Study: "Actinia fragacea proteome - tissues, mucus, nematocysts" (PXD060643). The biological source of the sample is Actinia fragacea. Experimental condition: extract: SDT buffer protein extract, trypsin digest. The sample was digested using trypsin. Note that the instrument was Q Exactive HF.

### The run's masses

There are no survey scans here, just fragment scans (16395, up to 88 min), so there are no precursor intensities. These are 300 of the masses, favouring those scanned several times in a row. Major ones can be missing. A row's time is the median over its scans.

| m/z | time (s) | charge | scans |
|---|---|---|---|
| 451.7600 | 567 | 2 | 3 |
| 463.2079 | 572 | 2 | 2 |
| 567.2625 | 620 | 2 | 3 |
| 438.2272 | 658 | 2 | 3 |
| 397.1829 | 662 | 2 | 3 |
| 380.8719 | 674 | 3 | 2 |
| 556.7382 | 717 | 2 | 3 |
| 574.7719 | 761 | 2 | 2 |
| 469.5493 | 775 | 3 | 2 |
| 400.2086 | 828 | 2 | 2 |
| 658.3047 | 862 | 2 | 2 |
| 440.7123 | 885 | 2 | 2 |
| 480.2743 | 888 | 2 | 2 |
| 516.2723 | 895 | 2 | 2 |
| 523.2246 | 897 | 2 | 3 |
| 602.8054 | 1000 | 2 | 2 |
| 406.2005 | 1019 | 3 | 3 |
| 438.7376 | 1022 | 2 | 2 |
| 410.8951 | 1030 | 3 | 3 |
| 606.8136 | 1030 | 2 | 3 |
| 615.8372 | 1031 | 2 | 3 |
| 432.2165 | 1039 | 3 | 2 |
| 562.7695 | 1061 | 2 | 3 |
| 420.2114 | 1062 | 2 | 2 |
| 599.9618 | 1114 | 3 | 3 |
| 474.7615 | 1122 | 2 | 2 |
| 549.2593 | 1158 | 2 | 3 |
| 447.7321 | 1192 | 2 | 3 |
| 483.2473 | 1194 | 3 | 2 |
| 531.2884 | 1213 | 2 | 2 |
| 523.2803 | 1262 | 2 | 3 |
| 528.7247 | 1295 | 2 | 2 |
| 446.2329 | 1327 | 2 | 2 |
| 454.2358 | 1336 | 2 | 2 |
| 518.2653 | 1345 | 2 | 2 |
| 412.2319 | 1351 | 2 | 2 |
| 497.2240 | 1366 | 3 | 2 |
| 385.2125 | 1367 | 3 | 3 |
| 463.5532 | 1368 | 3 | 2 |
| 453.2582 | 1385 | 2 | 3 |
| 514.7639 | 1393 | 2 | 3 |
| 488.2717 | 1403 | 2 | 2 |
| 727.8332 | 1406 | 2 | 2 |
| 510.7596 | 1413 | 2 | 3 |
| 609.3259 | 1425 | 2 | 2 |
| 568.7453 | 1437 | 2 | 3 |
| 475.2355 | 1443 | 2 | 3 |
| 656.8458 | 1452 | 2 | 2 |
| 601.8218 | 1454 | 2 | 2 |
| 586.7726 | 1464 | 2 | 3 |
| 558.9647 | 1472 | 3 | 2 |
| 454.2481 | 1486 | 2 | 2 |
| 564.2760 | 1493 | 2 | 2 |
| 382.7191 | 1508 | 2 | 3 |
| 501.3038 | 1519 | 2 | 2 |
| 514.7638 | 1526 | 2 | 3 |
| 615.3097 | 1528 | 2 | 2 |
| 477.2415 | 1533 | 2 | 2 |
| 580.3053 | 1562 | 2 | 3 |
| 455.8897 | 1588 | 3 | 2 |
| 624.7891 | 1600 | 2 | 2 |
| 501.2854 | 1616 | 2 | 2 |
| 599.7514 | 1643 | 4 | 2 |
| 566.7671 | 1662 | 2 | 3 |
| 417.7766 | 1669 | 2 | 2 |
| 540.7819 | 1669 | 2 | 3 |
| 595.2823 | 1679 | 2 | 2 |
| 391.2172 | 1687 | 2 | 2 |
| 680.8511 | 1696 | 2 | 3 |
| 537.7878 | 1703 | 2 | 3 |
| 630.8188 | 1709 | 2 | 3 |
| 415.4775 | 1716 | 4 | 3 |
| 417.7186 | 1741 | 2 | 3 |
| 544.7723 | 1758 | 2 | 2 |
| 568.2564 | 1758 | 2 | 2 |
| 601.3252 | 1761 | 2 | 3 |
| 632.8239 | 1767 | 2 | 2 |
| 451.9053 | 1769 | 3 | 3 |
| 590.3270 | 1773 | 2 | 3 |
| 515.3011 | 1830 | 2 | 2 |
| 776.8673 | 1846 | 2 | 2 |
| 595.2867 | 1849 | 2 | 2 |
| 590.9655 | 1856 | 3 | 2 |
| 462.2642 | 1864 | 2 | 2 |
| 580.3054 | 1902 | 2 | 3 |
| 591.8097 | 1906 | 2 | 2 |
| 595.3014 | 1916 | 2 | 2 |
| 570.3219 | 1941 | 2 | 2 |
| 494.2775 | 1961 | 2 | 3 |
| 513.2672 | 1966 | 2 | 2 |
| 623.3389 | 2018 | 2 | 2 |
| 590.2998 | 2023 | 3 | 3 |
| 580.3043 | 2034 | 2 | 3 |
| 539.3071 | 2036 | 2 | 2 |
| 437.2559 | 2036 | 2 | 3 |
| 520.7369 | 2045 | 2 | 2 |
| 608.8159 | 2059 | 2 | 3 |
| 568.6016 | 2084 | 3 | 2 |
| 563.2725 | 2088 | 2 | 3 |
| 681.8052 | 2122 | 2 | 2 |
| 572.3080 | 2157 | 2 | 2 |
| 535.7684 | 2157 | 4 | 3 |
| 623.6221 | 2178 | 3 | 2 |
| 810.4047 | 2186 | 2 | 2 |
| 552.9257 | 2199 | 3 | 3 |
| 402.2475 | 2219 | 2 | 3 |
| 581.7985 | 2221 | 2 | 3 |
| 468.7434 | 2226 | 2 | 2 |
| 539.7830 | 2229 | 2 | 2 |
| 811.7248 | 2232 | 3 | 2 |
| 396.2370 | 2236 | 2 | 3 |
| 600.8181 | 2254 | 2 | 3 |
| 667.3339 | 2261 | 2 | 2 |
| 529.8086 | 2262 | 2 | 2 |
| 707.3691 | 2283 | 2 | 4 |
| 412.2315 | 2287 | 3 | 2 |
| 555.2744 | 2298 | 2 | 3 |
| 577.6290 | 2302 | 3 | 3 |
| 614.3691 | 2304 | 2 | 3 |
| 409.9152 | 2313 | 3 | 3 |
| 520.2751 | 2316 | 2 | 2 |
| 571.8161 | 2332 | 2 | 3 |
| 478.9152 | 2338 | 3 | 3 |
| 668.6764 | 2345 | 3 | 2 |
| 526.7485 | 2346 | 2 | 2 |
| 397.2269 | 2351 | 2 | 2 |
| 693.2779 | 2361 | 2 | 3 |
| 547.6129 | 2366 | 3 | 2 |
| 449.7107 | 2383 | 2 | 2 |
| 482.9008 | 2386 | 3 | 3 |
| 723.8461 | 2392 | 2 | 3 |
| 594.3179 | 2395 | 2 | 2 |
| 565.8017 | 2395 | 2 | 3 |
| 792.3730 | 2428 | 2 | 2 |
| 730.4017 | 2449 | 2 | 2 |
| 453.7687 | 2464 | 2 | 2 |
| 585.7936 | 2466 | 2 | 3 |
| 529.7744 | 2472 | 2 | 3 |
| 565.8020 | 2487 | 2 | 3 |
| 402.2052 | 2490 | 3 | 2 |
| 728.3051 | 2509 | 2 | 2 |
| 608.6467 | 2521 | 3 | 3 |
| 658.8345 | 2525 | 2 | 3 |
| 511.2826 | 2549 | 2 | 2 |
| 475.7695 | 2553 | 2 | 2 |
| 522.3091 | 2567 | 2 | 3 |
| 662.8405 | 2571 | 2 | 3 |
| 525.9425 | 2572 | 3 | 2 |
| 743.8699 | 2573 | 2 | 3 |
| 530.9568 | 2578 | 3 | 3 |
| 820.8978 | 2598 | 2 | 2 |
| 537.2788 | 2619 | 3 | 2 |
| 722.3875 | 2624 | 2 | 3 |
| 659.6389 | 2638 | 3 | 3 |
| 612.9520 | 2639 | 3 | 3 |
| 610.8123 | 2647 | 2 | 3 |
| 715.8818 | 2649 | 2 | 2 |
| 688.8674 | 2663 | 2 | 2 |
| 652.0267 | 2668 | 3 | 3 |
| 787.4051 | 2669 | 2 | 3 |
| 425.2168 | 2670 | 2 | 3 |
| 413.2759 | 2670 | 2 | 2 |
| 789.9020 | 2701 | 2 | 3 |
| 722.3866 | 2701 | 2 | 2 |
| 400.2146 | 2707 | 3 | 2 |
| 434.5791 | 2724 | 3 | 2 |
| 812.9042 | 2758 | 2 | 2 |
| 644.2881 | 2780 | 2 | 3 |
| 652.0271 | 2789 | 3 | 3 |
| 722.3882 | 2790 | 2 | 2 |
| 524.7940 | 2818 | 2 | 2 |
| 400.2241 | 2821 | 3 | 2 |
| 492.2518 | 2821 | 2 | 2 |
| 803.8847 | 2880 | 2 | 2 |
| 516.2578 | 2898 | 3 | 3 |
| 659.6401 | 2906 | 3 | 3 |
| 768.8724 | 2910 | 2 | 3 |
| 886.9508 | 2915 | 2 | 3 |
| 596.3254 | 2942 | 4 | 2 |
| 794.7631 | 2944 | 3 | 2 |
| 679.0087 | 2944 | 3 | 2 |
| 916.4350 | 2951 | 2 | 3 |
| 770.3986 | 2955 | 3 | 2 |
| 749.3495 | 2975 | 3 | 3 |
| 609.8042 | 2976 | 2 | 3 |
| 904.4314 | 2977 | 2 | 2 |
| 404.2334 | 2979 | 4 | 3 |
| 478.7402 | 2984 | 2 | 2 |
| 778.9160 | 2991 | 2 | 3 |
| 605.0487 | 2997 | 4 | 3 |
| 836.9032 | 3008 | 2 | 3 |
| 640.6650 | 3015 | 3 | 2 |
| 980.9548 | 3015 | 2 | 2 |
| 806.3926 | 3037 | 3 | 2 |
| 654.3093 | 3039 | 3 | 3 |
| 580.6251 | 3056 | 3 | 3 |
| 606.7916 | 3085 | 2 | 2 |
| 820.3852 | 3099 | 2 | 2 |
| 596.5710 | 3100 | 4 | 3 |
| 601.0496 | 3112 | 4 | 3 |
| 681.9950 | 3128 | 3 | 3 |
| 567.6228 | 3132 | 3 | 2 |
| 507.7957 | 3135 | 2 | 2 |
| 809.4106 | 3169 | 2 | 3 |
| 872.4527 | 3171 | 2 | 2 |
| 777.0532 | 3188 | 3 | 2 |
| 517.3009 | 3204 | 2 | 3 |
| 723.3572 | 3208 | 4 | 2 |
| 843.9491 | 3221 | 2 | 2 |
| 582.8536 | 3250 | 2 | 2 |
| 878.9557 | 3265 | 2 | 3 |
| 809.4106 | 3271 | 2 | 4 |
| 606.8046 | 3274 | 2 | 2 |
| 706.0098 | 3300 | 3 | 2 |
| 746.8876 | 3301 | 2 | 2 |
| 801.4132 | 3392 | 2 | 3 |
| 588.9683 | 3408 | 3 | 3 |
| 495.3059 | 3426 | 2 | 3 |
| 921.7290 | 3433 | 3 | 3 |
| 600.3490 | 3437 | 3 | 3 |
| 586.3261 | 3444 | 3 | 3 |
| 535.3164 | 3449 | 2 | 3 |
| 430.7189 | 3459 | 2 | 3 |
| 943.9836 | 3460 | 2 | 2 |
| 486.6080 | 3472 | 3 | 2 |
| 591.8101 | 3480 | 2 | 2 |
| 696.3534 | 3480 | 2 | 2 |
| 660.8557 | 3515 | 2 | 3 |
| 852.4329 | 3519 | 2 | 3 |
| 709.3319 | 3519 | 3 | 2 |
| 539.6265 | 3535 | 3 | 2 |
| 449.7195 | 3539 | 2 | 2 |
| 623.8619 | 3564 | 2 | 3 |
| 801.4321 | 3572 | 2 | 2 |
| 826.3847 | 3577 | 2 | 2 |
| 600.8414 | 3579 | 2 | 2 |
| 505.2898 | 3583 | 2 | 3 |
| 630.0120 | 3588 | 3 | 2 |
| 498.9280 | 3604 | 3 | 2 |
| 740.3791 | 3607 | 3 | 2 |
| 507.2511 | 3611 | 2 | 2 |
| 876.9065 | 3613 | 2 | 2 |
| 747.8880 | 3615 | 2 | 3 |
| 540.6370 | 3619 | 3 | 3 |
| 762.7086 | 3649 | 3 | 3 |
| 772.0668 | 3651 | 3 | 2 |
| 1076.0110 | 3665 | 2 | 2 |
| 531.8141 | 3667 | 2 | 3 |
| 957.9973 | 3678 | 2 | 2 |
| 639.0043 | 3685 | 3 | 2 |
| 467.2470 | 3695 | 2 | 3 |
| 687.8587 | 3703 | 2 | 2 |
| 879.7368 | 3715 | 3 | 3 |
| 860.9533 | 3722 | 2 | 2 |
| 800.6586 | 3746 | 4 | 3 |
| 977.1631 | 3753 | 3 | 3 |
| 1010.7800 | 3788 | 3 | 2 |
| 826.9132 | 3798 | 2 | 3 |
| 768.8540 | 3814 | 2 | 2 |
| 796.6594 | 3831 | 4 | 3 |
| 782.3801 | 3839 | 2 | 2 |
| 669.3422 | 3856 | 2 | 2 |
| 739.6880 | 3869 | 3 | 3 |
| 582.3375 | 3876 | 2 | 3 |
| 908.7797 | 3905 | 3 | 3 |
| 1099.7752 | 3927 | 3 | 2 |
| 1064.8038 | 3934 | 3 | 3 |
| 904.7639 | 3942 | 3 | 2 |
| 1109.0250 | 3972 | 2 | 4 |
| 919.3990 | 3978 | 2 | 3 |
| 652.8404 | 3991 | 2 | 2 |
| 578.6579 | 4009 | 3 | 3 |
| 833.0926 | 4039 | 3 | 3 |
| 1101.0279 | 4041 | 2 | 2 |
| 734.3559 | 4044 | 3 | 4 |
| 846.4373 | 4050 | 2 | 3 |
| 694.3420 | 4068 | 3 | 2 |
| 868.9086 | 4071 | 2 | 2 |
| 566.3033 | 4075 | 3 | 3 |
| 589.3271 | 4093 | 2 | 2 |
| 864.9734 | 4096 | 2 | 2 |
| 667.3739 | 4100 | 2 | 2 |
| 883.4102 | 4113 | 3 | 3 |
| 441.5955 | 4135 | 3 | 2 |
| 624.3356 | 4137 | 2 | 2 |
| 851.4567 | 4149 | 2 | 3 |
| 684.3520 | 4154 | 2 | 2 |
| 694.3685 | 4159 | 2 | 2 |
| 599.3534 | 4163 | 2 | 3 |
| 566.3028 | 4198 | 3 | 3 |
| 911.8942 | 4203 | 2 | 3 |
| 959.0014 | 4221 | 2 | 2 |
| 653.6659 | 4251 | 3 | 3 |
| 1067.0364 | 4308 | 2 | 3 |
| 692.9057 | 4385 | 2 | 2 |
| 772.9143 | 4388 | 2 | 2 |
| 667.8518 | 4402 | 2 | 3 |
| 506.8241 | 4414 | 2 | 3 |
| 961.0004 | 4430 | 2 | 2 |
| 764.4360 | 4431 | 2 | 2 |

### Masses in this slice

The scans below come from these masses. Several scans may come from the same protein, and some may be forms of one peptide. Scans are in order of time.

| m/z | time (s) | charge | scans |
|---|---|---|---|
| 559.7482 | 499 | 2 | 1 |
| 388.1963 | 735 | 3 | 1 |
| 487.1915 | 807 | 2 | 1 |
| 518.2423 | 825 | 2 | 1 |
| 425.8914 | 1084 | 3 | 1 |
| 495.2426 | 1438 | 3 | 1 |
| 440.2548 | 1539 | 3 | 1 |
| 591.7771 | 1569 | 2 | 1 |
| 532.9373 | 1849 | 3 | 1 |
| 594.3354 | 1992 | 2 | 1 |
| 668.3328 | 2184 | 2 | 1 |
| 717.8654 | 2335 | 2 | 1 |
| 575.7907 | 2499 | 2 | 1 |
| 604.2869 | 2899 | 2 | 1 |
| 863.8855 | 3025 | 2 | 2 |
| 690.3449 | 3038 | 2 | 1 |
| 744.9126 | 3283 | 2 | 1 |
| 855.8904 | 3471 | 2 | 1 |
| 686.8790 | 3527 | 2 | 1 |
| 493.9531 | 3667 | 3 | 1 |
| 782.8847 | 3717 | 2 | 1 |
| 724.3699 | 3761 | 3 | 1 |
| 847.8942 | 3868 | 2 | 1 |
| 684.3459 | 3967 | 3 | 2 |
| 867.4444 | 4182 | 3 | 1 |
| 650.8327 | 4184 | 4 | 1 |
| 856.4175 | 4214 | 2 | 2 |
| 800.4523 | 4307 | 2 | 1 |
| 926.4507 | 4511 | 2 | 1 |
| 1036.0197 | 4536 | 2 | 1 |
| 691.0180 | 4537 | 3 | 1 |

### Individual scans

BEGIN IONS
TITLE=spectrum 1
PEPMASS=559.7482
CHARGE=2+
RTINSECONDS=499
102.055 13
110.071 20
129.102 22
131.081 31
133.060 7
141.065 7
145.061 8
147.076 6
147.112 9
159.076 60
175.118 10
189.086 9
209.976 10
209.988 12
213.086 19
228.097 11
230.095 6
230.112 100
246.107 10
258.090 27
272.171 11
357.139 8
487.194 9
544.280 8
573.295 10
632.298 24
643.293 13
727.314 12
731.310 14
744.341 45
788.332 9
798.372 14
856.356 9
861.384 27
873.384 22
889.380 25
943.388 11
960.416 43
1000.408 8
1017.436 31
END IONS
Peak annotations:
133.060: y1
230.112: y2
487.194: y4
643.293: y5
744.341: y6
873.384: y7
960.416: y8
1017.436: y9
159.076: b2
246.107: b3
632.298: b6
889.380: b8
213.086: y2-NH3
727.314: y6-NH3
856.356: y7-NH3
943.388: y8-NH3
1000.408: y9-NH3
141.065: b2-H2O
228.097: b3-H2O
357.139: b4-H2O
131.081: a2
861.384: a8
145.061: int(GS)
230.095: int(PC(cam)-CO)
258.090: int(PC(cam))
102.055: imm. E
Best match: TGSETRPC(cam)PN
Confidence in the match: 99%
Source protein: Hemicentin-1-like (LOC116297261, A0A6P8I0R0, Actinia tenebrosa)

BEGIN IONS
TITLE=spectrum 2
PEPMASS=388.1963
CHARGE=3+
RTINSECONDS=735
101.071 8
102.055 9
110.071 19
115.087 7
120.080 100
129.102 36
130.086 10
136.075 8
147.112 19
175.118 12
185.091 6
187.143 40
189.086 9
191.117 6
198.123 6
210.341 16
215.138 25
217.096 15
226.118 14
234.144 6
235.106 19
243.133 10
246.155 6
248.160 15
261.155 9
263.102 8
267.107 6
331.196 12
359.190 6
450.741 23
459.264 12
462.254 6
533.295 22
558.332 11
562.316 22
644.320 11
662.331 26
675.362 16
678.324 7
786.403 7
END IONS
Peak annotations:
147.112: y1
234.144: y2
331.196: y3
675.362: y6
450.741: y8(2+)
263.102: b2
129.102: y1-H2O
130.086: y1-NH3
786.403: y7-NH3
235.106: a2
101.071: imm. Q
120.080: imm. F
Best match: FDPQTDKPSK
Confidence in the match: 99%
Source protein: Actin-related protein 2/3 complex subunit 3 (LOC116307479, A0A6P8J1X6, Actinia tenebrosa)

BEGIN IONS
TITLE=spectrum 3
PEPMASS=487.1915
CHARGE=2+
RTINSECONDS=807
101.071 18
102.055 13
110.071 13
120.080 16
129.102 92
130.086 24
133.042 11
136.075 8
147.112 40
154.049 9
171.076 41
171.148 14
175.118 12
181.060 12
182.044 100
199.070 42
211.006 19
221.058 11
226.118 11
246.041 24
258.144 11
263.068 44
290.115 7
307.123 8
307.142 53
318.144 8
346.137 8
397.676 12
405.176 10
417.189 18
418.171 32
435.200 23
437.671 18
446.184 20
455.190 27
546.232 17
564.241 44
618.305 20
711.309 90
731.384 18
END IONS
Peak annotations:
147.112: y1
307.142: y2
435.200: y3
564.241: y4
711.309: y5
263.068: b2
129.102: y1-H2O
130.086: y1-NH3
290.115: y2-NH3
417.189: y3-H2O
418.171: y3-NH3
546.232: y4-H2O
199.070: b2-CH4SO
346.137: b3-CH4SO
455.190: precursor-CH4SO(2+)
405.176: int(FEQ)
101.071: imm. Q
102.055: imm. E
120.080: imm. F
133.042: imm. C(cam)
Best match: DM(ox)FEQC(cam)K
Confidence in the match: 99%
Source protein: Hemicentin-1-like (LOC116297261, A0A6P8I0R0, Actinia tenebrosa)

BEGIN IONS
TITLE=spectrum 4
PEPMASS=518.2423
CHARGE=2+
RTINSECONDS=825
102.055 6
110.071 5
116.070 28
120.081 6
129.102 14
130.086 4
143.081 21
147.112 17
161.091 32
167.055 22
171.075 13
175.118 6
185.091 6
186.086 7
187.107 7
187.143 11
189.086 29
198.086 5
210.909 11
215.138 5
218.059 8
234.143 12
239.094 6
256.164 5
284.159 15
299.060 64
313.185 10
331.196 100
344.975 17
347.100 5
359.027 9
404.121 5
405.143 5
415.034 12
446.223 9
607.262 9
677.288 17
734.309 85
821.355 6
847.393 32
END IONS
Peak annotations:
147.112: y1
234.143: y2
331.196: y3
446.223: y4
677.288: y6
734.309: y7
847.393: y8
189.086: b2
129.102: y1-H2O
130.086: y1-NH3
313.185: y3-H2O
171.075: b2-H2O
284.159: b3-H2O
161.091: a2
185.091: int(PS)
187.143: int(TL-CO)
215.138: int(TL)
218.059: int(GC(cam))
347.100: int(C(cam)AD)
404.121: int(GC(cam)AD)
Best match: STLGC(cam)ADPSK
Confidence in the match: 99%
Source protein: Hemicentin-1-like (LOC116297261, A0A6P8I0R0, Actinia tenebrosa)

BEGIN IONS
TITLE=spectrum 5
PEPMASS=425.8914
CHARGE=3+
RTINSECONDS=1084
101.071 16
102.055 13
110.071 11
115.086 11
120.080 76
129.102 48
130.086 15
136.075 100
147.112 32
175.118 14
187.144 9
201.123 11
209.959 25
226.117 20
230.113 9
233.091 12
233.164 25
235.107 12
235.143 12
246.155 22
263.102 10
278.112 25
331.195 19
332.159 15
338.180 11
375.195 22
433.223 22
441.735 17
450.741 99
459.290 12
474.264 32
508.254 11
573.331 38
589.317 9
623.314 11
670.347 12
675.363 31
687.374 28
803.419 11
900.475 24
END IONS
Against scan 2, the neutral mass is about 113.09 Da heavier. Recurring here: scan 2's y1, y3, y6 and y8(2+).
Peak annotations:
147.112: y1
331.195: y3
459.290: y4
675.363: y6
803.419: y7
900.475: y8
450.741: y8(2+)
508.254: y9(2+)
129.102: y1-H2O
130.086: y1-NH3
441.735: y8-H2O(2+)
233.164: a2
226.117: int(PQ)
230.113: int(QT)
235.107: int(FD-CO)
263.102: int(FD)
101.071: imm. Q
120.080: imm. F
Best match: IFDPQTDKPSK
Confidence in the match: 99%
Source protein: Actin-related protein 2/3 complex subunit 3 (LOC116307479, A0A6P8J1X6, Actinia tenebrosa)

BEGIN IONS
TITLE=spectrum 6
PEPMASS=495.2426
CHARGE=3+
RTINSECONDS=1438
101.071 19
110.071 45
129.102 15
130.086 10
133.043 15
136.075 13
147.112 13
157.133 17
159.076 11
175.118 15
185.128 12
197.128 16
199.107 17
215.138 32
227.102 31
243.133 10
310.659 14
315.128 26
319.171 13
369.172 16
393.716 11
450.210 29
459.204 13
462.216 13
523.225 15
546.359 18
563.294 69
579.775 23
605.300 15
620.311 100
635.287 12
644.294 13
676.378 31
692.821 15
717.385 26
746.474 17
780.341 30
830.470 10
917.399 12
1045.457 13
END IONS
Peak annotations:
175.118: y1
620.311: y5
310.659: y5(2+)
780.341: y6
917.399: y7
459.204: y7(2+)
1045.457: y9
579.775: y10(2+)
644.294: y11(2+)
692.821: y12(2+)
462.216: y12(3+)
197.128: b2
635.287: y11-H2O(2+)
199.107: int(PE-CO)
215.138: int(EI-CO)
227.102: int(PE)
243.133: int(EI)
605.300: int(PEIGAH)
110.071: imm. H
133.043: imm. C(cam)
136.075: imm. Y
Best match: VPEIGAHC(cam)PAYNR
Confidence in the match: 99%
Source protein: Hemicentin-1-like (LOC116297261, A0A6P8I0R0, Actinia tenebrosa)

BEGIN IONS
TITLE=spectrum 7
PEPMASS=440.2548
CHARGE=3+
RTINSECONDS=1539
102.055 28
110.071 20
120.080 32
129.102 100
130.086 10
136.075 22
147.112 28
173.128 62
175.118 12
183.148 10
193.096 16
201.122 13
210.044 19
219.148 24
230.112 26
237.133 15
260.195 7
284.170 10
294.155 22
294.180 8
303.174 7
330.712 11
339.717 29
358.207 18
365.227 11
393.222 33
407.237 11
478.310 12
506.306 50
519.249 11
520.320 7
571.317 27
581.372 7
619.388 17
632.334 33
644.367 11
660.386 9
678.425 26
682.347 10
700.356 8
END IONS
Peak annotations:
230.112: y2
358.207: y3
571.317: y6
700.356: y7
237.133: b2
294.155: b3
393.222: b4
506.306: b5
619.388: b6
682.347: y7-H2O
365.227: a4
478.310: a5
407.237: int(HGVI)
102.055: imm. E
110.071: imm. H
Best match: VHGVILEGGVKPN
Confidence in the match: 99%
Source protein: Peptidase M20 domain-containing protein 2 (LOC116304721, A0A6P8IWG2, Actinia tenebrosa)

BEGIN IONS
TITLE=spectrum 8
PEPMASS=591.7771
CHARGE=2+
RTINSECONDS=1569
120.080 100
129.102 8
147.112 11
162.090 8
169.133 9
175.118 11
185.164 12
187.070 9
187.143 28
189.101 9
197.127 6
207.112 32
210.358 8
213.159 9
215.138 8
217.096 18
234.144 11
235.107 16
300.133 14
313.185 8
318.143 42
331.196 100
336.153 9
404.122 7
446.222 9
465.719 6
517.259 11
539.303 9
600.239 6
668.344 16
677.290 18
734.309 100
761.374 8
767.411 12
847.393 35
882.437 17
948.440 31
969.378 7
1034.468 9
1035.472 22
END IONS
Compared with scan 4, the neutral mass is about 147.07 Da heavier. Shared peaks include that scan's y1, y2, y3, y4, y6, y7 and y8. Shifted by that mass: that scan's b2 to 336.153 (b3 here).
Peak annotations:
147.112: y1
234.144: y2
331.196: y3
446.222: y4
517.259: y5
677.290: y6
734.309: y7
847.393: y8
948.440: y9
1035.472: y10
235.107: b2
336.153: b3
129.102: y1-H2O
313.185: y3-H2O
465.719: y9-H2O(2+)
217.096: b2-H2O
318.143: b3-H2O
207.112: a2
187.070: int(AD)
187.143: int(TL-CO)
197.127: int(TL-H2O)
215.138: int(TL)
404.122: int(GC(cam)AD)
120.080: imm. F
Best match: FSTLGC(cam)ADPSK
Confidence in the match: 99%
Source protein: Hemicentin-1-like (LOC116297261, A0A6P8I0R0, Actinia tenebrosa)

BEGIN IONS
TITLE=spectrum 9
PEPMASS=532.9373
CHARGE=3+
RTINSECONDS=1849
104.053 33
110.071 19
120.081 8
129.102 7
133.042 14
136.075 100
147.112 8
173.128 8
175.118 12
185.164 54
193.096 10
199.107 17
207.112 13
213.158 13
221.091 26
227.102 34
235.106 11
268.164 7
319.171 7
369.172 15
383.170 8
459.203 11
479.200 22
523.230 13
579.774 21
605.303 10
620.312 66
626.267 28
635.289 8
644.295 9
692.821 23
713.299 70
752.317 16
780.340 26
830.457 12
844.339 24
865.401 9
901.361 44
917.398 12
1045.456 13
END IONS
Relative to scan 6, the neutral mass is about 113.08 Da heavier. The peaks in common include that scan's y5, y6, y7, y7(2+), y9, y10(2+), y11(2+) and y12(2+).
Peak annotations:
175.118: y1
620.312: y5
780.340: y6
917.398: y7
459.203: y7(2+)
1045.456: y9
523.230: y9(2+)
579.774: y10(2+)
644.295: y11(2+)
692.821: y12(2+)
213.158: b2
635.289: y11-H2O(2+)
185.164: a2
199.107: int(PE-CO)
207.112: int(AY-CO)
227.102: int(PE)
235.106: int(AY)
605.303: int(PEIGAH)
110.071: imm. H
133.042: imm. C(cam)
136.075: imm. Y
Best match: LVPEIGAHC(cam)PAYNR
Confidence in the match: 99%
Source protein: Hemicentin-1-like (LOC116297261, A0A6P8I0R0, Actinia tenebrosa)

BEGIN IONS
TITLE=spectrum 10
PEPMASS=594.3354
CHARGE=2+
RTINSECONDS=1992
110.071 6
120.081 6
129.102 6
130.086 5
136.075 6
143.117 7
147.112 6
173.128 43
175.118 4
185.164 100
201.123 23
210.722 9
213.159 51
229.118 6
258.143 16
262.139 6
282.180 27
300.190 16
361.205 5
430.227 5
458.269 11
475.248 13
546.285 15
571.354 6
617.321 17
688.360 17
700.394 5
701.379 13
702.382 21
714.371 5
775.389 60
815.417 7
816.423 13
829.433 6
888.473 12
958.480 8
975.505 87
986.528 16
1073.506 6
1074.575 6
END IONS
Peak annotations:
147.112: y1
262.139: y2
361.205: y3
475.248: y4
546.285: y5
617.321: y6
688.360: y7
775.389: y8
888.473: y9
975.505: y10
1074.575: y11
213.159: b2
300.190: b3
129.102: y1-H2O
130.086: y1-NH3
958.480: y10-NH3
282.180: b3-H2O
185.164: a2
173.128: int(SI-CO)
201.123: int(SI)
Best match: IVSISAAANVDK
Confidence in the match: 99%
Source protein: Hemicentin-1-like (LOC116297261, A0A6P8I0R0, Actinia tenebrosa)

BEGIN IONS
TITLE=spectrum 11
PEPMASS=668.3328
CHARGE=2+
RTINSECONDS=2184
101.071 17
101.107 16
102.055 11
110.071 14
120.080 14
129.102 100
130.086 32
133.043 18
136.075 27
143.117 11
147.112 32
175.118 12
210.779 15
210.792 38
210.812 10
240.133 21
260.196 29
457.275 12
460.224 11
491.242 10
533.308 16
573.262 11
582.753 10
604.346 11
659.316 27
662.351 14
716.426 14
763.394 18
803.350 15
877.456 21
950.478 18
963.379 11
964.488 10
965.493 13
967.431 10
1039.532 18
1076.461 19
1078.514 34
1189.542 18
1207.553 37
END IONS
Peak annotations:
147.112: y1
260.196: y2
533.308: y4
662.351: y5
763.394: y6
1078.514: y8
1207.553: y9
573.262: b4
803.350: b6
963.379: b7
1076.461: b8
1189.542: b9
129.102: y1-H2O
130.086: y1-NH3
240.133: b2-H2O
101.107: a1
659.316: precursor-H2O(2+)
102.055: imm. E
133.043: imm. C(cam)
Best match: KEEWTEC(cam)ILK
Confidence in the match: 99%
Source protein: Hemicentin-1-like (LOC116297261, A0A6P8I0R0, Actinia tenebrosa)

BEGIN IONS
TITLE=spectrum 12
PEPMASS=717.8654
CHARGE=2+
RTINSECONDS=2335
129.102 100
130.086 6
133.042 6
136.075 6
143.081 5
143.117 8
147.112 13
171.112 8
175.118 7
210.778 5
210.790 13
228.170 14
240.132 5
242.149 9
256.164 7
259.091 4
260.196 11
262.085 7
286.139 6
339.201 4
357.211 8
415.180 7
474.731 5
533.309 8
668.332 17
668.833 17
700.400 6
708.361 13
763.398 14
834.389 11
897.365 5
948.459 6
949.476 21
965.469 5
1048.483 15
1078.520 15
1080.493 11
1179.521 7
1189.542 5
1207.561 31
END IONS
Against scan 11, this peptide measures about 99.07 Da heavier. The peaks in common include scan 11's y1, y2, y4, y6, y8 and y9.
Peak annotations:
147.112: y1
260.196: y2
533.309: y4
763.398: y6
949.476: y7
1078.520: y8
1207.561: y9
668.332: y10(2+)
228.170: b2
357.211: b3
129.102: y1-H2O
130.086: y1-NH3
1189.542: y9-H2O
339.201: b3-H2O
133.042: imm. C(cam)
668.833: y10(2+)+i
Best match: VKEEWTEC(cam)ILK
Confidence in the match: 99%
Source protein: Hemicentin-1-like (LOC116297261, A0A6P8I0R0, Actinia tenebrosa)

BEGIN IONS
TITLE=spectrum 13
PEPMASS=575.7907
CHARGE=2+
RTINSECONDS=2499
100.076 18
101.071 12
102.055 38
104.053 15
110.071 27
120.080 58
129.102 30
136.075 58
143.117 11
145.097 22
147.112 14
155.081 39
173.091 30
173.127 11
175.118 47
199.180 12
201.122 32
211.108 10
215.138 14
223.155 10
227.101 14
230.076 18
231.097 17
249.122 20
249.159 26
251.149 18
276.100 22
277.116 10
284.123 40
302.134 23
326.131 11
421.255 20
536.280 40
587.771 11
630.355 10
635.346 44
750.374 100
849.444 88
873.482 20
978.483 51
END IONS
Peak annotations:
175.118: y1
421.255: y3
536.280: y4
635.346: y5
750.374: y6
849.444: y7
978.483: y8
173.091: b2
302.134: b3
155.081: b2-H2O
284.123: b3-H2O
145.097: a2
231.097: int(TE)
102.055: imm. E
120.080: imm. F
Best match: ATEVDVDFVR
Confidence in the match: 99%
Source protein: AP complex subunit beta (LOC116292641, A0A6P8HJ22, Actinia tenebrosa)

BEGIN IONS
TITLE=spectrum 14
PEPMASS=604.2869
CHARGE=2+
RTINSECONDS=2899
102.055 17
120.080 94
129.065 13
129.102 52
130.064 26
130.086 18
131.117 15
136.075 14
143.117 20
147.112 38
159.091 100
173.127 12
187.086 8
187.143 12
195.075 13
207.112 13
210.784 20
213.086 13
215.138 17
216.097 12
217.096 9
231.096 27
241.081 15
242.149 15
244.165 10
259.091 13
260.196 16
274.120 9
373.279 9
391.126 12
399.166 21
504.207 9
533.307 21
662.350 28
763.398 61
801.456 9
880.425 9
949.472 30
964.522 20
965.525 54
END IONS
Against scan 11, the neutral mass is about 128.09 Da lighter. Recurring here: that scan's y1, y2, y4, y5 and y6.
Peak annotations:
147.112: y1
260.196: y2
373.279: y3
533.307: y4
662.350: y5
763.398: y6
949.472: y7
259.091: b2
129.102: y1-H2O
130.086: y1-NH3
241.081: b2-H2O
102.055: a1
231.096: a2
274.120: int(C(cam)I)
391.126: int(TEC(cam))
504.207: int(TEC(cam)I)
159.091: imm. W
Best match: EEWTEC(cam)ILK
Confidence in the match: 99%
Source protein: Hemicentin-1-like (LOC116297261, A0A6P8I0R0, Actinia tenebrosa)

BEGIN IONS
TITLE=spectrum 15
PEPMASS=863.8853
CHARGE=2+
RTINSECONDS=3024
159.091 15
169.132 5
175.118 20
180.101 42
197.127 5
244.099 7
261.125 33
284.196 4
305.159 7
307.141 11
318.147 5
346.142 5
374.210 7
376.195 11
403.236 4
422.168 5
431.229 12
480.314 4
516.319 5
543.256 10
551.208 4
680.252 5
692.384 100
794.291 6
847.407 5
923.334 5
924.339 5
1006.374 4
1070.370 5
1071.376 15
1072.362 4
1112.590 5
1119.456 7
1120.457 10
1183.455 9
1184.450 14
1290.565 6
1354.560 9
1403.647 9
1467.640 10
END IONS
Peak annotations:
307.141: y2
422.168: y3
551.208: y4
680.252: y5
794.291: y6
923.334: y7
1070.370: y8
1183.455: y9
261.125: b2
374.210: b3
431.229: b4
1006.374: y8-CH4SO
1119.456: y9-CH4SO
197.127: b2-CH4SO
480.314: b5-CH4SO
403.236: a4
284.196: int(LGI)
318.147: int(M(ox)LG)
924.339: y7+i
Best match: LM(ox)LGILM(ox)ENEEDC(cam)K
Confidence in the match: 99%
Source protein: Hemicentin-1-like (LOC116297261, A0A6P8I0R0, Actinia tenebrosa)

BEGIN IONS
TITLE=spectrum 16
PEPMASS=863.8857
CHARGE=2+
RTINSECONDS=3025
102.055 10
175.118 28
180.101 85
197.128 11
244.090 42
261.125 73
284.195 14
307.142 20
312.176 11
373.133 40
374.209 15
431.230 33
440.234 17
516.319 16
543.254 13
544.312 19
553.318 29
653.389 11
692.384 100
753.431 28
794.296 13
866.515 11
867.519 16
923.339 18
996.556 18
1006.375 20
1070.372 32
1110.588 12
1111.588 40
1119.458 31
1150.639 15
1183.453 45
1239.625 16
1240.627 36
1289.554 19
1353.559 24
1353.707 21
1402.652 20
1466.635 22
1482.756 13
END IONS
The same precursor as scan 15 and at about the same time. Recurring here: scan 15's b2, b3, b4, y2, y6, y7, y8 and y9.
Peak annotations:
307.142: y2
794.296: y6
923.339: y7
1070.372: y8
1183.453: y9
1353.559: y11
1466.635: y12
261.125: b2
374.209: b3
431.230: b4
544.312: b5
1006.375: y8-CH4SO
1119.458: y9-CH4SO
1289.554: y11-CH4SO
1402.652: y12-CH4SO
197.128: b2-CH4SO
516.319: a5
284.195: int(LGI)
373.133: int(ENE)
102.055: imm. E
Best match: LM(ox)LGILM(ox)ENEEDC(cam)K
Confidence in the match: 99%
Source protein: Hemicentin-1-like (LOC116297261, A0A6P8I0R0, Actinia tenebrosa)

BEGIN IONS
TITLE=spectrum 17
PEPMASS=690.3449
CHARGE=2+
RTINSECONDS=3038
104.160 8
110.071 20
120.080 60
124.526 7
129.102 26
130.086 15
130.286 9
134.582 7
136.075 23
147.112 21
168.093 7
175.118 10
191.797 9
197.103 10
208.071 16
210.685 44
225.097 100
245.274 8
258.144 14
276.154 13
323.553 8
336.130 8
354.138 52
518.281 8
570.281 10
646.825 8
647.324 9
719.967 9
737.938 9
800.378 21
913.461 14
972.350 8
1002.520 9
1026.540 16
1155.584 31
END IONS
Peak annotations:
147.112: y1
276.154: y2
800.378: y6
913.461: y7
1026.540: y8
1155.584: y9
646.825: y10(2+)
225.097: b2
354.138: b3
129.102: y1-H2O
130.086: y1-NH3
258.144: y2-H2O
336.130: b3-H2O
197.103: a2
110.071: imm. H
120.080: imm. F
647.324: y10(2+)+i
Best match: SHEILTEFFEK
Confidence in the match: 99%
Source protein: Peptidase M20 domain-containing protein 2 (LOC116304721, A0A6P8IWG2, Actinia tenebrosa)

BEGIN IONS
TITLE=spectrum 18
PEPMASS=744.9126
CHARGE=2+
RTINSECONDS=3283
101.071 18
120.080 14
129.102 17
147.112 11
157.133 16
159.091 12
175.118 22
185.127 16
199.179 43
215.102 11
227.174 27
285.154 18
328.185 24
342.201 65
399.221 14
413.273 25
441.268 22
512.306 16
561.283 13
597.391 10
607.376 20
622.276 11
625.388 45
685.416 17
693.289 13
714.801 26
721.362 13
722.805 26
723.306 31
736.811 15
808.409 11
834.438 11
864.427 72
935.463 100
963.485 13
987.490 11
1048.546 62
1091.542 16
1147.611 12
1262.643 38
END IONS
Peak annotations:
175.118: y1
864.427: y8
935.463: y9
1048.546: y10
1147.611: y11
1262.643: y12
227.174: b2
342.201: b3
441.268: b4
625.388: b6
607.376: b6-H2O
199.179: a2
413.273: a4
597.391: a6
157.133: int(LA-CO)
185.127: int(LA)
215.102: int(DV)
328.185: int(IDV)
399.221: int(DVLA)
101.071: imm. Q
120.080: imm. F
Best match: IIDVLAGSQGNFVR
Confidence in the match: 90%
Source protein: Glucose-6-phosphate 1-dehydrogenase (LOC116289479, A0A6P8HAY2, Actinia tenebrosa)

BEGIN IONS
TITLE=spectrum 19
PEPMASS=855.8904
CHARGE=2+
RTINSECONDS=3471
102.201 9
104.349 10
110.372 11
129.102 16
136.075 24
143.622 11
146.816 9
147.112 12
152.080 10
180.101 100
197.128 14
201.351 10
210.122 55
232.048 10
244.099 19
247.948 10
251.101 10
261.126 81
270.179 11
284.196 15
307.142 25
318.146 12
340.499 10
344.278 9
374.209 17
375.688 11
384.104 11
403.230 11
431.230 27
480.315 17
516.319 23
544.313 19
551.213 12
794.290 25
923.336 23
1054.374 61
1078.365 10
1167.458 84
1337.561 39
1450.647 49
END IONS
Relative to scan 15, this peptide measures about 15.99 Da lighter. Recurring here: scan 15's b2, b3, b4, y2, y4, y6 and y7. Shifted by that mass: that scan's y8 to 1054.374, y9 to 1167.458.
Peak annotations:
147.112: y1
307.142: y2
551.213: y4
794.290: y6
923.336: y7
1054.374: y8
1167.458: y9
1337.561: y11
1450.647: y12
261.126: b2
374.209: b3
431.230: b4
544.313: b5
129.102: y1-H2O
197.128: b2-CH4SO
480.315: b5-CH4SO
516.319: a5
284.196: int(LGI)
318.146: int(M(ox)LG)
Best match: LM(ox)LGILMENEEDC(cam)K
Confidence in the match: 99%
Source protein: Hemicentin-1-like (LOC116297261, A0A6P8I0R0, Actinia tenebrosa)

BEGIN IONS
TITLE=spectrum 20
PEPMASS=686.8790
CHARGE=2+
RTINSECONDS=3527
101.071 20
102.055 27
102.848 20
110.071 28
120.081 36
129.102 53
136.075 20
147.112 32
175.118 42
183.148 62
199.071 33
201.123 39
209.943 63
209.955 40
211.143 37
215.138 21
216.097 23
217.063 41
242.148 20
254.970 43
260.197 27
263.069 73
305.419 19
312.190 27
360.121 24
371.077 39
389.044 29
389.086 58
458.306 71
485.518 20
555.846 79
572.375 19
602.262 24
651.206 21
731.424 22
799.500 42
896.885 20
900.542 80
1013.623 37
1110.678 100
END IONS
Peak annotations:
147.112: y1
260.197: y2
572.375: y5
799.500: y7
900.542: y8
1013.623: y9
1110.678: y10
555.846: y10(2+)
263.069: b2
360.121: b3
129.102: y1-H2O
199.071: b2-CH4SO
312.190: int(PLT)
101.071: imm. Q
Best match: M(ox)DPLTNIQIALK
Confidence in the match: 99%
Source protein: AP complex subunit beta (LOC116292641, A0A6P8HJ22, Actinia tenebrosa)

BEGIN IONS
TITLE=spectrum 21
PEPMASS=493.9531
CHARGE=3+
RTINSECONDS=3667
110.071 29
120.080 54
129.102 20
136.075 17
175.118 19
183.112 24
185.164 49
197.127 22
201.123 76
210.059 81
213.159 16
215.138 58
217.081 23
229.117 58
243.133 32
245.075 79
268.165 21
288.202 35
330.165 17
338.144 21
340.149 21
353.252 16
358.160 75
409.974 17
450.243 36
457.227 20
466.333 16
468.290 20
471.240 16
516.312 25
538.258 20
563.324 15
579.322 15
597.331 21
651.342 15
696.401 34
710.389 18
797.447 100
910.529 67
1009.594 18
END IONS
Peak annotations:
468.290: y4
597.331: y5
696.401: y6
797.447: y7
910.529: y8
1009.594: y9
229.117: b2
358.160: b3
471.240: b4
129.102: y1-H2O
579.322: y5-H2O
340.149: b3-H2O
201.123: a2
330.165: a3
185.164: int(LV-CO)
197.127: int(IT-H2O)
213.159: int(LV)
215.138: int(IT)
217.081: int(DE-CO)
243.133: int(EL)
245.075: int(DE)
338.144: int(EHA)
457.227: int(DELV)
110.071: imm. H
Best match: LDELVITVEHALK
Confidence in the match: 99%
Source protein: ER membrane protein complex subunit 10 (LOC116301749, A0A6P8IJV4, Actinia tenebrosa)

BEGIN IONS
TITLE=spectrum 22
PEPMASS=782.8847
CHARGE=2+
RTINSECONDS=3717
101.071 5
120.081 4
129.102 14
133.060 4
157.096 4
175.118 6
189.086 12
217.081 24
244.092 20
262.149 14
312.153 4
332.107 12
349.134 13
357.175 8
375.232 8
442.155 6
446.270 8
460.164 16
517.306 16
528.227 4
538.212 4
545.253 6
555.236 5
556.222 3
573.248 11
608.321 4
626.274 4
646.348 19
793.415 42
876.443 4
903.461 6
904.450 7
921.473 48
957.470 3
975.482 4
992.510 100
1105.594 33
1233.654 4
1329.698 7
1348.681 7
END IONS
Peak annotations:
175.118: y1
262.149: y2
375.232: y3
446.270: y4
517.306: y5
646.348: y6
793.415: y7
921.473: y8
992.510: y9
1105.594: y10
1233.654: y11
1348.681: y12
217.081: b2
332.107: b3
460.164: b4
573.248: b5
903.461: y8-H2O
904.450: y8-NH3
975.482: y9-NH3
608.321: y11-H2O(2+)
442.155: b4-H2O
555.236: b5-H2O
556.222: b5-NH3
626.274: b6-H2O
189.086: a2
545.253: a5
244.092: int(DQ)
357.175: int(DQL)
101.071: imm. Q
120.081: imm. F
Best match: SEDQLAQFEAAISR
Confidence in the match: 99%
Source protein: Hemicentin-1-like (LOC116297261, A0A6P8I0R0, Actinia tenebrosa)

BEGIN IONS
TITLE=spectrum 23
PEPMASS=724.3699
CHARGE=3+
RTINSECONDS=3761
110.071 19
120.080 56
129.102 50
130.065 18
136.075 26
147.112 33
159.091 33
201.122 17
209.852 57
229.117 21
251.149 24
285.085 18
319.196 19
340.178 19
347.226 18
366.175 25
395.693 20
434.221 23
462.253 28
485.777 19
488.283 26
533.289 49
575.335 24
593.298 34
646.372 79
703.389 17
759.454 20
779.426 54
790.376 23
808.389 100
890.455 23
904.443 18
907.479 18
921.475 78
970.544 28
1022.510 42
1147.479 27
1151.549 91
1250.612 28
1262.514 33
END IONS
Peak annotations:
147.112: y1
347.226: y3
462.253: y4
575.335: y5
779.426: y7
907.479: y8
1022.510: y9
1151.549: y10
1250.612: y11
251.149: b2
366.175: b3
593.298: b5
808.389: b7
921.475: b8
129.102: y1-H2O
890.455: y8-NH3
790.376: b7-H2O
395.693: b7-H2O(2+)
904.443: b8-NH3
201.122: int(SL)
229.117: int(DI)
110.071: imm. H
120.080: imm. F
Best match: LHDINSQLVEDQGFLDSLK
Confidence in the match: 99%
Source protein: AP complex subunit beta (LOC116292641, A0A6P8HJ22, Actinia tenebrosa)

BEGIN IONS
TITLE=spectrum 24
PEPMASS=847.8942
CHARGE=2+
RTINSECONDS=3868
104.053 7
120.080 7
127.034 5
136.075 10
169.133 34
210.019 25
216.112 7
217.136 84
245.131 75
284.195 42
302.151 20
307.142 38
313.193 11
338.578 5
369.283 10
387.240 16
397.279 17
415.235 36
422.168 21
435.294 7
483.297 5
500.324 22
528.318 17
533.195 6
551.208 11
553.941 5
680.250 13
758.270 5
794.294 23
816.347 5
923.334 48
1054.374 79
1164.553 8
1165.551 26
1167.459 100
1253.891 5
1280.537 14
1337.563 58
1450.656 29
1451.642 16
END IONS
Compared with scan 19, the neutral mass is about 15.99 Da lighter. Recurring here: scan 19's y2, y4, y6, y7, y8, y9, y11 and y12. Moved by the same mass: that scan's b2 to 245.131, b4 to 415.235, b5 to 528.318.
Peak annotations:
307.142: y2
422.168: y3
551.208: y4
680.250: y5
794.294: y6
923.334: y7
1054.374: y8
1167.459: y9
1280.537: y10
1337.563: y11
1450.656: y12
245.131: b2
415.235: b4
528.318: b5
533.195: y4-H2O
217.136: a2
387.240: a4
500.324: a5
284.195: int(LGI)
302.151: int(MLG)
397.279: int(LGIL)
104.053: imm. M
Best match: LMLGILMENEEDC(cam)K
Confidence in the match: 99%
Source protein: Hemicentin-1-like (LOC116297261, A0A6P8I0R0, Actinia tenebrosa)

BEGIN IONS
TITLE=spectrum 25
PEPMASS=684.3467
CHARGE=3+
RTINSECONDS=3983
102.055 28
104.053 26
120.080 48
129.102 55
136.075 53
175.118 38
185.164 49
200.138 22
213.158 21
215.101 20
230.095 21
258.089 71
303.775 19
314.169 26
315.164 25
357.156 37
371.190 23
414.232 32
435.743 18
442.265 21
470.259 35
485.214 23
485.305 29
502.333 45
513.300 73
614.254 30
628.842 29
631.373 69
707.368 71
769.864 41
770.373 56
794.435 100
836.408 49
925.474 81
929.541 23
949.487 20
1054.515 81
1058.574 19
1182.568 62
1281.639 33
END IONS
Peak annotations:
175.118: y1
502.333: y4
631.373: y5
794.435: y6
925.474: y7
1054.515: y8
1182.568: y9
1281.639: y10
769.864: y12(2+)
200.138: b2
315.164: b3
414.232: b4
513.300: b5
485.305: y4-NH3
215.101: int(DV)
230.095: int(PC(cam)-CO)
258.089: int(PC(cam))
314.169: int(DVV)
357.156: int(VPC(cam))
442.265: int(KDVV)
485.214: int(PC(cam)VQ)
614.254: int(PC(cam)VQE)
102.055: imm. E
104.053: imm. M
136.075: imm. Y
Best match: AKDVVPC(cam)VQEMYETILR
Confidence in the match: 99%
Source protein: AP complex subunit beta (LOC116292641, A0A6P8HJ22, Actinia tenebrosa)

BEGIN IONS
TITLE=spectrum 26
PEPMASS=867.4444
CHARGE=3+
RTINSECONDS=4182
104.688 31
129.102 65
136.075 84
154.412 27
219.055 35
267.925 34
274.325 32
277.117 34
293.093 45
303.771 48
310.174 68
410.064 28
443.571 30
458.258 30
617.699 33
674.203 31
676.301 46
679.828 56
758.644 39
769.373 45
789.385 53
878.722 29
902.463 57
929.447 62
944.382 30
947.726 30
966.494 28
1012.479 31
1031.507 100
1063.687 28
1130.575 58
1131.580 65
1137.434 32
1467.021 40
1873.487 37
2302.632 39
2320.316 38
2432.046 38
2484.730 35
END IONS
Peak annotations:
310.174: y2
676.301: y5
789.385: y6
902.463: y7
1031.507: y8
1130.575: y9
458.258: b4
929.447: b8
129.102: y1-H2O
136.075: imm. Y
1131.580: y9+i
Best match: KVETIEDNVQNSLVEILNHDYK
Confidence in the match: 90%
Source protein: phenylalanine--tRNA ligase (LOC116287962, A0A6P8HDA5, Actinia tenebrosa)

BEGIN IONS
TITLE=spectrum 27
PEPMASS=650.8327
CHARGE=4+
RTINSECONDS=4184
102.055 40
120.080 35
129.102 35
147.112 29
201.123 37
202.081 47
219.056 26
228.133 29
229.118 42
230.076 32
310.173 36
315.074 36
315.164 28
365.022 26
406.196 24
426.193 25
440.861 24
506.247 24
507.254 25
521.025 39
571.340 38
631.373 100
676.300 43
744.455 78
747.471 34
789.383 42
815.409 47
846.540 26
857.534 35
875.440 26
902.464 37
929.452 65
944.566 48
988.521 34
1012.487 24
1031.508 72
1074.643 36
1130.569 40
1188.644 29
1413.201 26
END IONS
The same neutral mass as scan 26, in a different charge state and at about the same time. Shared peaks include that scan's b8, y2, y5, y6, y7, y8 and y9.
Peak annotations:
147.112: y1
310.173: y2
676.300: y5
789.383: y6
902.464: y7
1031.508: y8
1130.569: y9
571.340: b5
815.409: b7
929.452: b8
129.102: y1-H2O
507.254: y8-H2O(2+)
506.247: b9-NH3(2+)
315.164: int(NSL)
102.055: imm. E
Best match: KVETIEDNVQNSLVEILNHDYK
Confidence in the match: 90%
Source protein: phenylalanine--tRNA ligase (LOC116287962, A0A6P8HDA5, Actinia tenebrosa)

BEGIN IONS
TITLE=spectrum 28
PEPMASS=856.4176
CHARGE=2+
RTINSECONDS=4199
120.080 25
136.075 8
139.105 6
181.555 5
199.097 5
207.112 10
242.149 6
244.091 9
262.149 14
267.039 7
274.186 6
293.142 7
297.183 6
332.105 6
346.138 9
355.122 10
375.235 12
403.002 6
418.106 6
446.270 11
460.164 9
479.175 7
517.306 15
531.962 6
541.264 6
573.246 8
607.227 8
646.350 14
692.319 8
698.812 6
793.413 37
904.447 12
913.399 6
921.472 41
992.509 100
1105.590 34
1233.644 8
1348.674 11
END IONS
Relative to scan 22, the neutral mass is about 147.07 Da heavier. The peaks in common include that scan's y5, y6, y7, y8, y9, y10, y11 and y12. Shifted by that mass: scan 22's b3 to 479.175 (b4 here), b4 to 607.227 (b5 here).
Peak annotations:
262.149: y2
375.235: y3
446.270: y4
517.306: y5
646.350: y6
793.413: y7
921.472: y8
992.509: y9
1105.590: y10
1233.644: y11
1348.674: y12
479.175: b4
607.227: b5
904.447: y8-NH3
346.138: b3-H2O
207.112: a2
242.149: int(QL)
244.091: int(DQ)
332.105: int(SED)
460.164: int(SEDQ)
120.080: imm. F
Best match: FSEDQLAQFEAAISR
Confidence in the match: 99%
Source protein: Hemicentin-1-like (LOC116297261, A0A6P8I0R0, Actinia tenebrosa)

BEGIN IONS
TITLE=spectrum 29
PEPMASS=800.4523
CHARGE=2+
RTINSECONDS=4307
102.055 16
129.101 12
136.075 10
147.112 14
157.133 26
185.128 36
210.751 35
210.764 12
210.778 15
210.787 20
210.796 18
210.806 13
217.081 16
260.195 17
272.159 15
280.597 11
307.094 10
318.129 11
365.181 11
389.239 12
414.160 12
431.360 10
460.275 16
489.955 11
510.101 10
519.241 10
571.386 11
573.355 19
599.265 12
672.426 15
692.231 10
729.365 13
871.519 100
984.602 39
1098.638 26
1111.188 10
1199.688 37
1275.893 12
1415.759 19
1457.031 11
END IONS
Peak annotations:
147.112: y1
260.195: y2
389.239: y3
460.275: y4
573.355: y5
672.426: y6
871.519: y8
984.602: y9
1098.638: y10
1199.688: y11
1415.759: y13
185.128: b2
272.159: b3
729.365: b7
129.101: y1-H2O
599.265: b6-NH3
157.133: a2
217.081: int(SE)
318.129: int(SET)
102.055: imm. E
Best match: LASETNIAQVLAELK
Confidence in the match: 99%
Source protein: AP complex subunit beta (LOC116292641, A0A6P8HJ22, Actinia tenebrosa)

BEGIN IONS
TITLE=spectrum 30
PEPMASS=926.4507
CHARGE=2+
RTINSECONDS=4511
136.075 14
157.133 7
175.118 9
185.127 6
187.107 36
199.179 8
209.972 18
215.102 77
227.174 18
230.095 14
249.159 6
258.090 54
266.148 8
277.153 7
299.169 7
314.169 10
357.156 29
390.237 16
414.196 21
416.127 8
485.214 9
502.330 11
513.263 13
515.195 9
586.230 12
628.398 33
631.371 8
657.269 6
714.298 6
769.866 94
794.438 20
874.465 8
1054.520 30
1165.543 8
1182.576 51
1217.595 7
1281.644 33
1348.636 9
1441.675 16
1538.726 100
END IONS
Against scan 25, this peptide measures about 199.13 Da lighter. Shared peaks include scan 25's y1, y4, y5, y6, y8, y9, y10 and y12(2+). Moved by the same mass: that scan's b4 to 215.102 (b2 here), b5 to 314.169 (b3 here).
Peak annotations:
175.118: y1
502.330: y4
631.371: y5
794.438: y6
1054.520: y8
1182.576: y9
1281.644: y10
1441.675: y11
1538.726: y12
769.866: y12(2+)
215.102: b2
314.169: b3
1165.543: y9-NH3
187.107: a2
199.179: int(IL-CO)
227.174: int(IL)
230.095: int(PC(cam)-CO)
258.090: int(PC(cam))
357.156: int(VPC(cam))
485.214: int(PC(cam)VQ)
136.075: imm. Y
Best match: DVVPC(cam)VQEMYETILR
Confidence in the match: 99%
Source protein: AP complex subunit beta (LOC116292641, A0A6P8HJ22, Actinia tenebrosa)

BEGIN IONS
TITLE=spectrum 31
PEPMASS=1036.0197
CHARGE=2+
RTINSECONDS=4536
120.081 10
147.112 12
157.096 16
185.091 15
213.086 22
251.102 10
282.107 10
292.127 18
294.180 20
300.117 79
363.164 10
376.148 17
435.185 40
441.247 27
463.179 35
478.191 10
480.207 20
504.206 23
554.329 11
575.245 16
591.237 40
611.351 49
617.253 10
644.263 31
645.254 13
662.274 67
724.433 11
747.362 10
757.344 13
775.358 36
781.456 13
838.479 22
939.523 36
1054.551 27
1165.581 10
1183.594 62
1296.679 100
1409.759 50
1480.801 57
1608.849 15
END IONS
Peak annotations:
147.112: y1
294.180: y2
441.247: y3
554.329: y4
611.351: y5
724.433: y6
781.456: y7
838.479: y8
939.523: y9
1054.551: y10
1183.594: y11
1296.679: y12
1409.759: y13
1480.801: y14
1608.849: y15
185.091: b2
300.117: b3
463.179: b4
591.237: b5
662.274: b6
775.358: b7
1165.581: y11-H2O
282.107: b3-H2O
644.263: b6-H2O
645.254: b6-NH3
757.344: b7-H2O
157.096: a2
435.185: a4
747.362: a7
213.086: int(PD)
292.127: int(YQ)
363.164: int(YQA)
376.148: int(PDY)
478.191: int(DYQA)
504.206: int(PDYQ)
575.245: int(PDYQA)
120.081: imm. F
Best match: SPDYQAIIEDTGGIGLFFK
Confidence in the match: 99%
Source protein: Hemicentin-1-like (LOC116297261, A0A6P8I0R0, Actinia tenebrosa)

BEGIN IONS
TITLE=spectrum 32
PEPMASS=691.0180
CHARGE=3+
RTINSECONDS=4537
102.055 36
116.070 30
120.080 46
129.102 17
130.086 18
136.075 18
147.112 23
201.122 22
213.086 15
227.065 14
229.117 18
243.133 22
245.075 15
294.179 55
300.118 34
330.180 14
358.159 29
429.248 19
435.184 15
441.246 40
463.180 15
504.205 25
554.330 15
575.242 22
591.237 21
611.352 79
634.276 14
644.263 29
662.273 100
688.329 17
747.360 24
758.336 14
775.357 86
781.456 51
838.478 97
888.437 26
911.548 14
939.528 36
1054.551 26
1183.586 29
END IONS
The same neutral mass as scan 31, at another charge and at about the same time. Shared peaks include that scan's y3, y4, y5, y7, y8, y9, y10 and y11.
Peak annotations:
147.112: y1
294.179: y2
441.246: y3
554.330: y4
611.352: y5
781.456: y7
838.478: y8
939.528: y9
1054.551: y10
1183.586: y11
300.118: b3
463.180: b4
591.237: b5
662.273: b6
775.357: b7
888.437: b8
129.102: y1-H2O
130.086: y1-NH3
644.263: b6-H2O
758.336: b7-NH3
435.184: a4
634.276: a6
747.360: a7
213.086: int(PD)
227.065: int(ED-H2O)
243.133: int(IE)
245.075: int(ED)
358.159: int(IED)
504.205: int(PDYQ)
575.242: int(PDYQA)
688.329: int(PDYQAI)
102.055: imm. E
120.080: imm. F
136.075: imm. Y
Best match: SPDYQAIIEDTGGIGLFFK
Confidence in the match: 99%
Source protein: Hemicentin-1-like (LOC116297261, A0A6P8I0R0, Actinia tenebrosa)

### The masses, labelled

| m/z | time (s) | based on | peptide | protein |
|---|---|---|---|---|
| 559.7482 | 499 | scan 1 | TGSETRPC(cam)PN | Hemicentin-1-like (A0A6P8I0R0) |
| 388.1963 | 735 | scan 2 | FDPQTDKPSK | Actin-related protein 2/3 complex subunit 3 (A0A6P8J1X6) |
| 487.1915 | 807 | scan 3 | DM(ox)FEQC(cam)K | Hemicentin-1-like (A0A6P8I0R0) |
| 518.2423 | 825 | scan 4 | STLGC(cam)ADPSK | Hemicentin-1-like (A0A6P8I0R0) |
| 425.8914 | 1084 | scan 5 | IFDPQTDKPSK | Actin-related protein 2/3 complex subunit 3 (A0A6P8J1X6) |
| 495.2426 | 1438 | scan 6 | VPEIGAHC(cam)PAYNR | Hemicentin-1-like (A0A6P8I0R0) |
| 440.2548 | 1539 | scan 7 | VHGVILEGGVKPN | Peptidase M20 domain-containing protein 2 (A0A6P8IWG2) |
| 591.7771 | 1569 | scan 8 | FSTLGC(cam)ADPSK | Hemicentin-1-like (A0A6P8I0R0) |
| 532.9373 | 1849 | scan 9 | LVPEIGAHC(cam)PAYNR | Hemicentin-1-like (A0A6P8I0R0) |
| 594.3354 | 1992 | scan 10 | IVSISAAANVDK | Hemicentin-1-like (A0A6P8I0R0) |
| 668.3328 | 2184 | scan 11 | KEEWTEC(cam)ILK | Hemicentin-1-like (A0A6P8I0R0) |
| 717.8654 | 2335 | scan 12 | VKEEWTEC(cam)ILK | Hemicentin-1-like (A0A6P8I0R0) |
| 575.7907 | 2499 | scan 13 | ATEVDVDFVR | AP complex subunit beta (A0A6P8HJ22) |
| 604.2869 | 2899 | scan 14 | EEWTEC(cam)ILK | Hemicentin-1-like (A0A6P8I0R0) |
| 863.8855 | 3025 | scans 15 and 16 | LM(ox)LGILM(ox)ENEEDC(cam)K | Hemicentin-1-like (A0A6P8I0R0) |
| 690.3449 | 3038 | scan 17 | SHEILTEFFEK | Peptidase M20 domain-containing protein 2 (A0A6P8IWG2) |
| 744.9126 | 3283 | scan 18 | IIDVLAGSQGNFVR | Glucose-6-phosphate 1-dehydrogenase (A0A6P8HAY2) |
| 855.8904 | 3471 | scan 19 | LM(ox)LGILMENEEDC(cam)K | Hemicentin-1-like (A0A6P8I0R0) |
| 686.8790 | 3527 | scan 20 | M(ox)DPLTNIQIALK | AP complex subunit beta (A0A6P8HJ22) |
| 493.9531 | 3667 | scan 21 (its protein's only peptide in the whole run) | LDELVITVEHALK | ER membrane protein complex subunit 10 (A0A6P8IJV4) (rests on one peptide) |
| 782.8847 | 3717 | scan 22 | SEDQLAQFEAAISR | Hemicentin-1-like (A0A6P8I0R0) |
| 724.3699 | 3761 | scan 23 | LHDINSQLVEDQGFLDSLK | AP complex subunit beta (A0A6P8HJ22) |
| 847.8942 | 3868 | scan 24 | LMLGILMENEEDC(cam)K | Hemicentin-1-like (A0A6P8I0R0) |
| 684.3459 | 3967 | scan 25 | AKDVVPC(cam)VQEMYETILR | AP complex subunit beta (A0A6P8HJ22) |
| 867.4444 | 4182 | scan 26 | KVETIEDNVQNSLVEILNHDYK | phenylalanine--tRNA ligase (A0A6P8HDA5) |
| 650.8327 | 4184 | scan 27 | KVETIEDNVQNSLVEILNHDYK | phenylalanine--tRNA ligase (A0A6P8HDA5) |
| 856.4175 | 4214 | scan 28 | FSEDQLAQFEAAISR | Hemicentin-1-like (A0A6P8I0R0) |
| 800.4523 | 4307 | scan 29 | LASETNIAQVLAELK | AP complex subunit beta (A0A6P8HJ22) |
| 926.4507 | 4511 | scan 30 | DVVPC(cam)VQEMYETILR | AP complex subunit beta (A0A6P8HJ22) |
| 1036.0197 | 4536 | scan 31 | SPDYQAIIEDTGGIGLFFK | Hemicentin-1-like (A0A6P8I0R0) |
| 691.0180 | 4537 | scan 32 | SPDYQAIIEDTGGIGLFFK | Hemicentin-1-like (A0A6P8I0R0) |

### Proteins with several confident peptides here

- Scans 1, 3, 4, 6, 8, 9, 10, 11, 12, 14, 15, 16, 19, 22, 24, 28, 31 and 32: 14 peptides of Hemicentin-1-like (LOC116297261, A0A6P8I0R0, Actinia tenebrosa). These scans cover residues 54-60, 118-128, 137-150, 154-163, 527-540, 622-636, 702-731 and 791-802 of its 1064 residues.
- Scans 2 and 5: 2 peptides of Actin-related protein 2/3 complex subunit 3 (LOC116307479, A0A6P8J1X6, Actinia tenebrosa). These scans cover residues 147-157 of its 177 residues.
- Scans 7 and 17: 2 peptides of Peptidase M20 domain-containing protein 2 (LOC116304721, A0A6P8IWG2, Actinia tenebrosa). These scans cover residues 42-52 and 220-232 of its 395 residues.
- Scans 13, 20, 23, 25, 29 and 30: 6 peptides of AP complex subunit beta (LOC116292641, A0A6P8HJ22, Actinia tenebrosa). These scans cover residues 148-166, 346-360, 363-372, 799-810 and 922-938 of its 939 residues.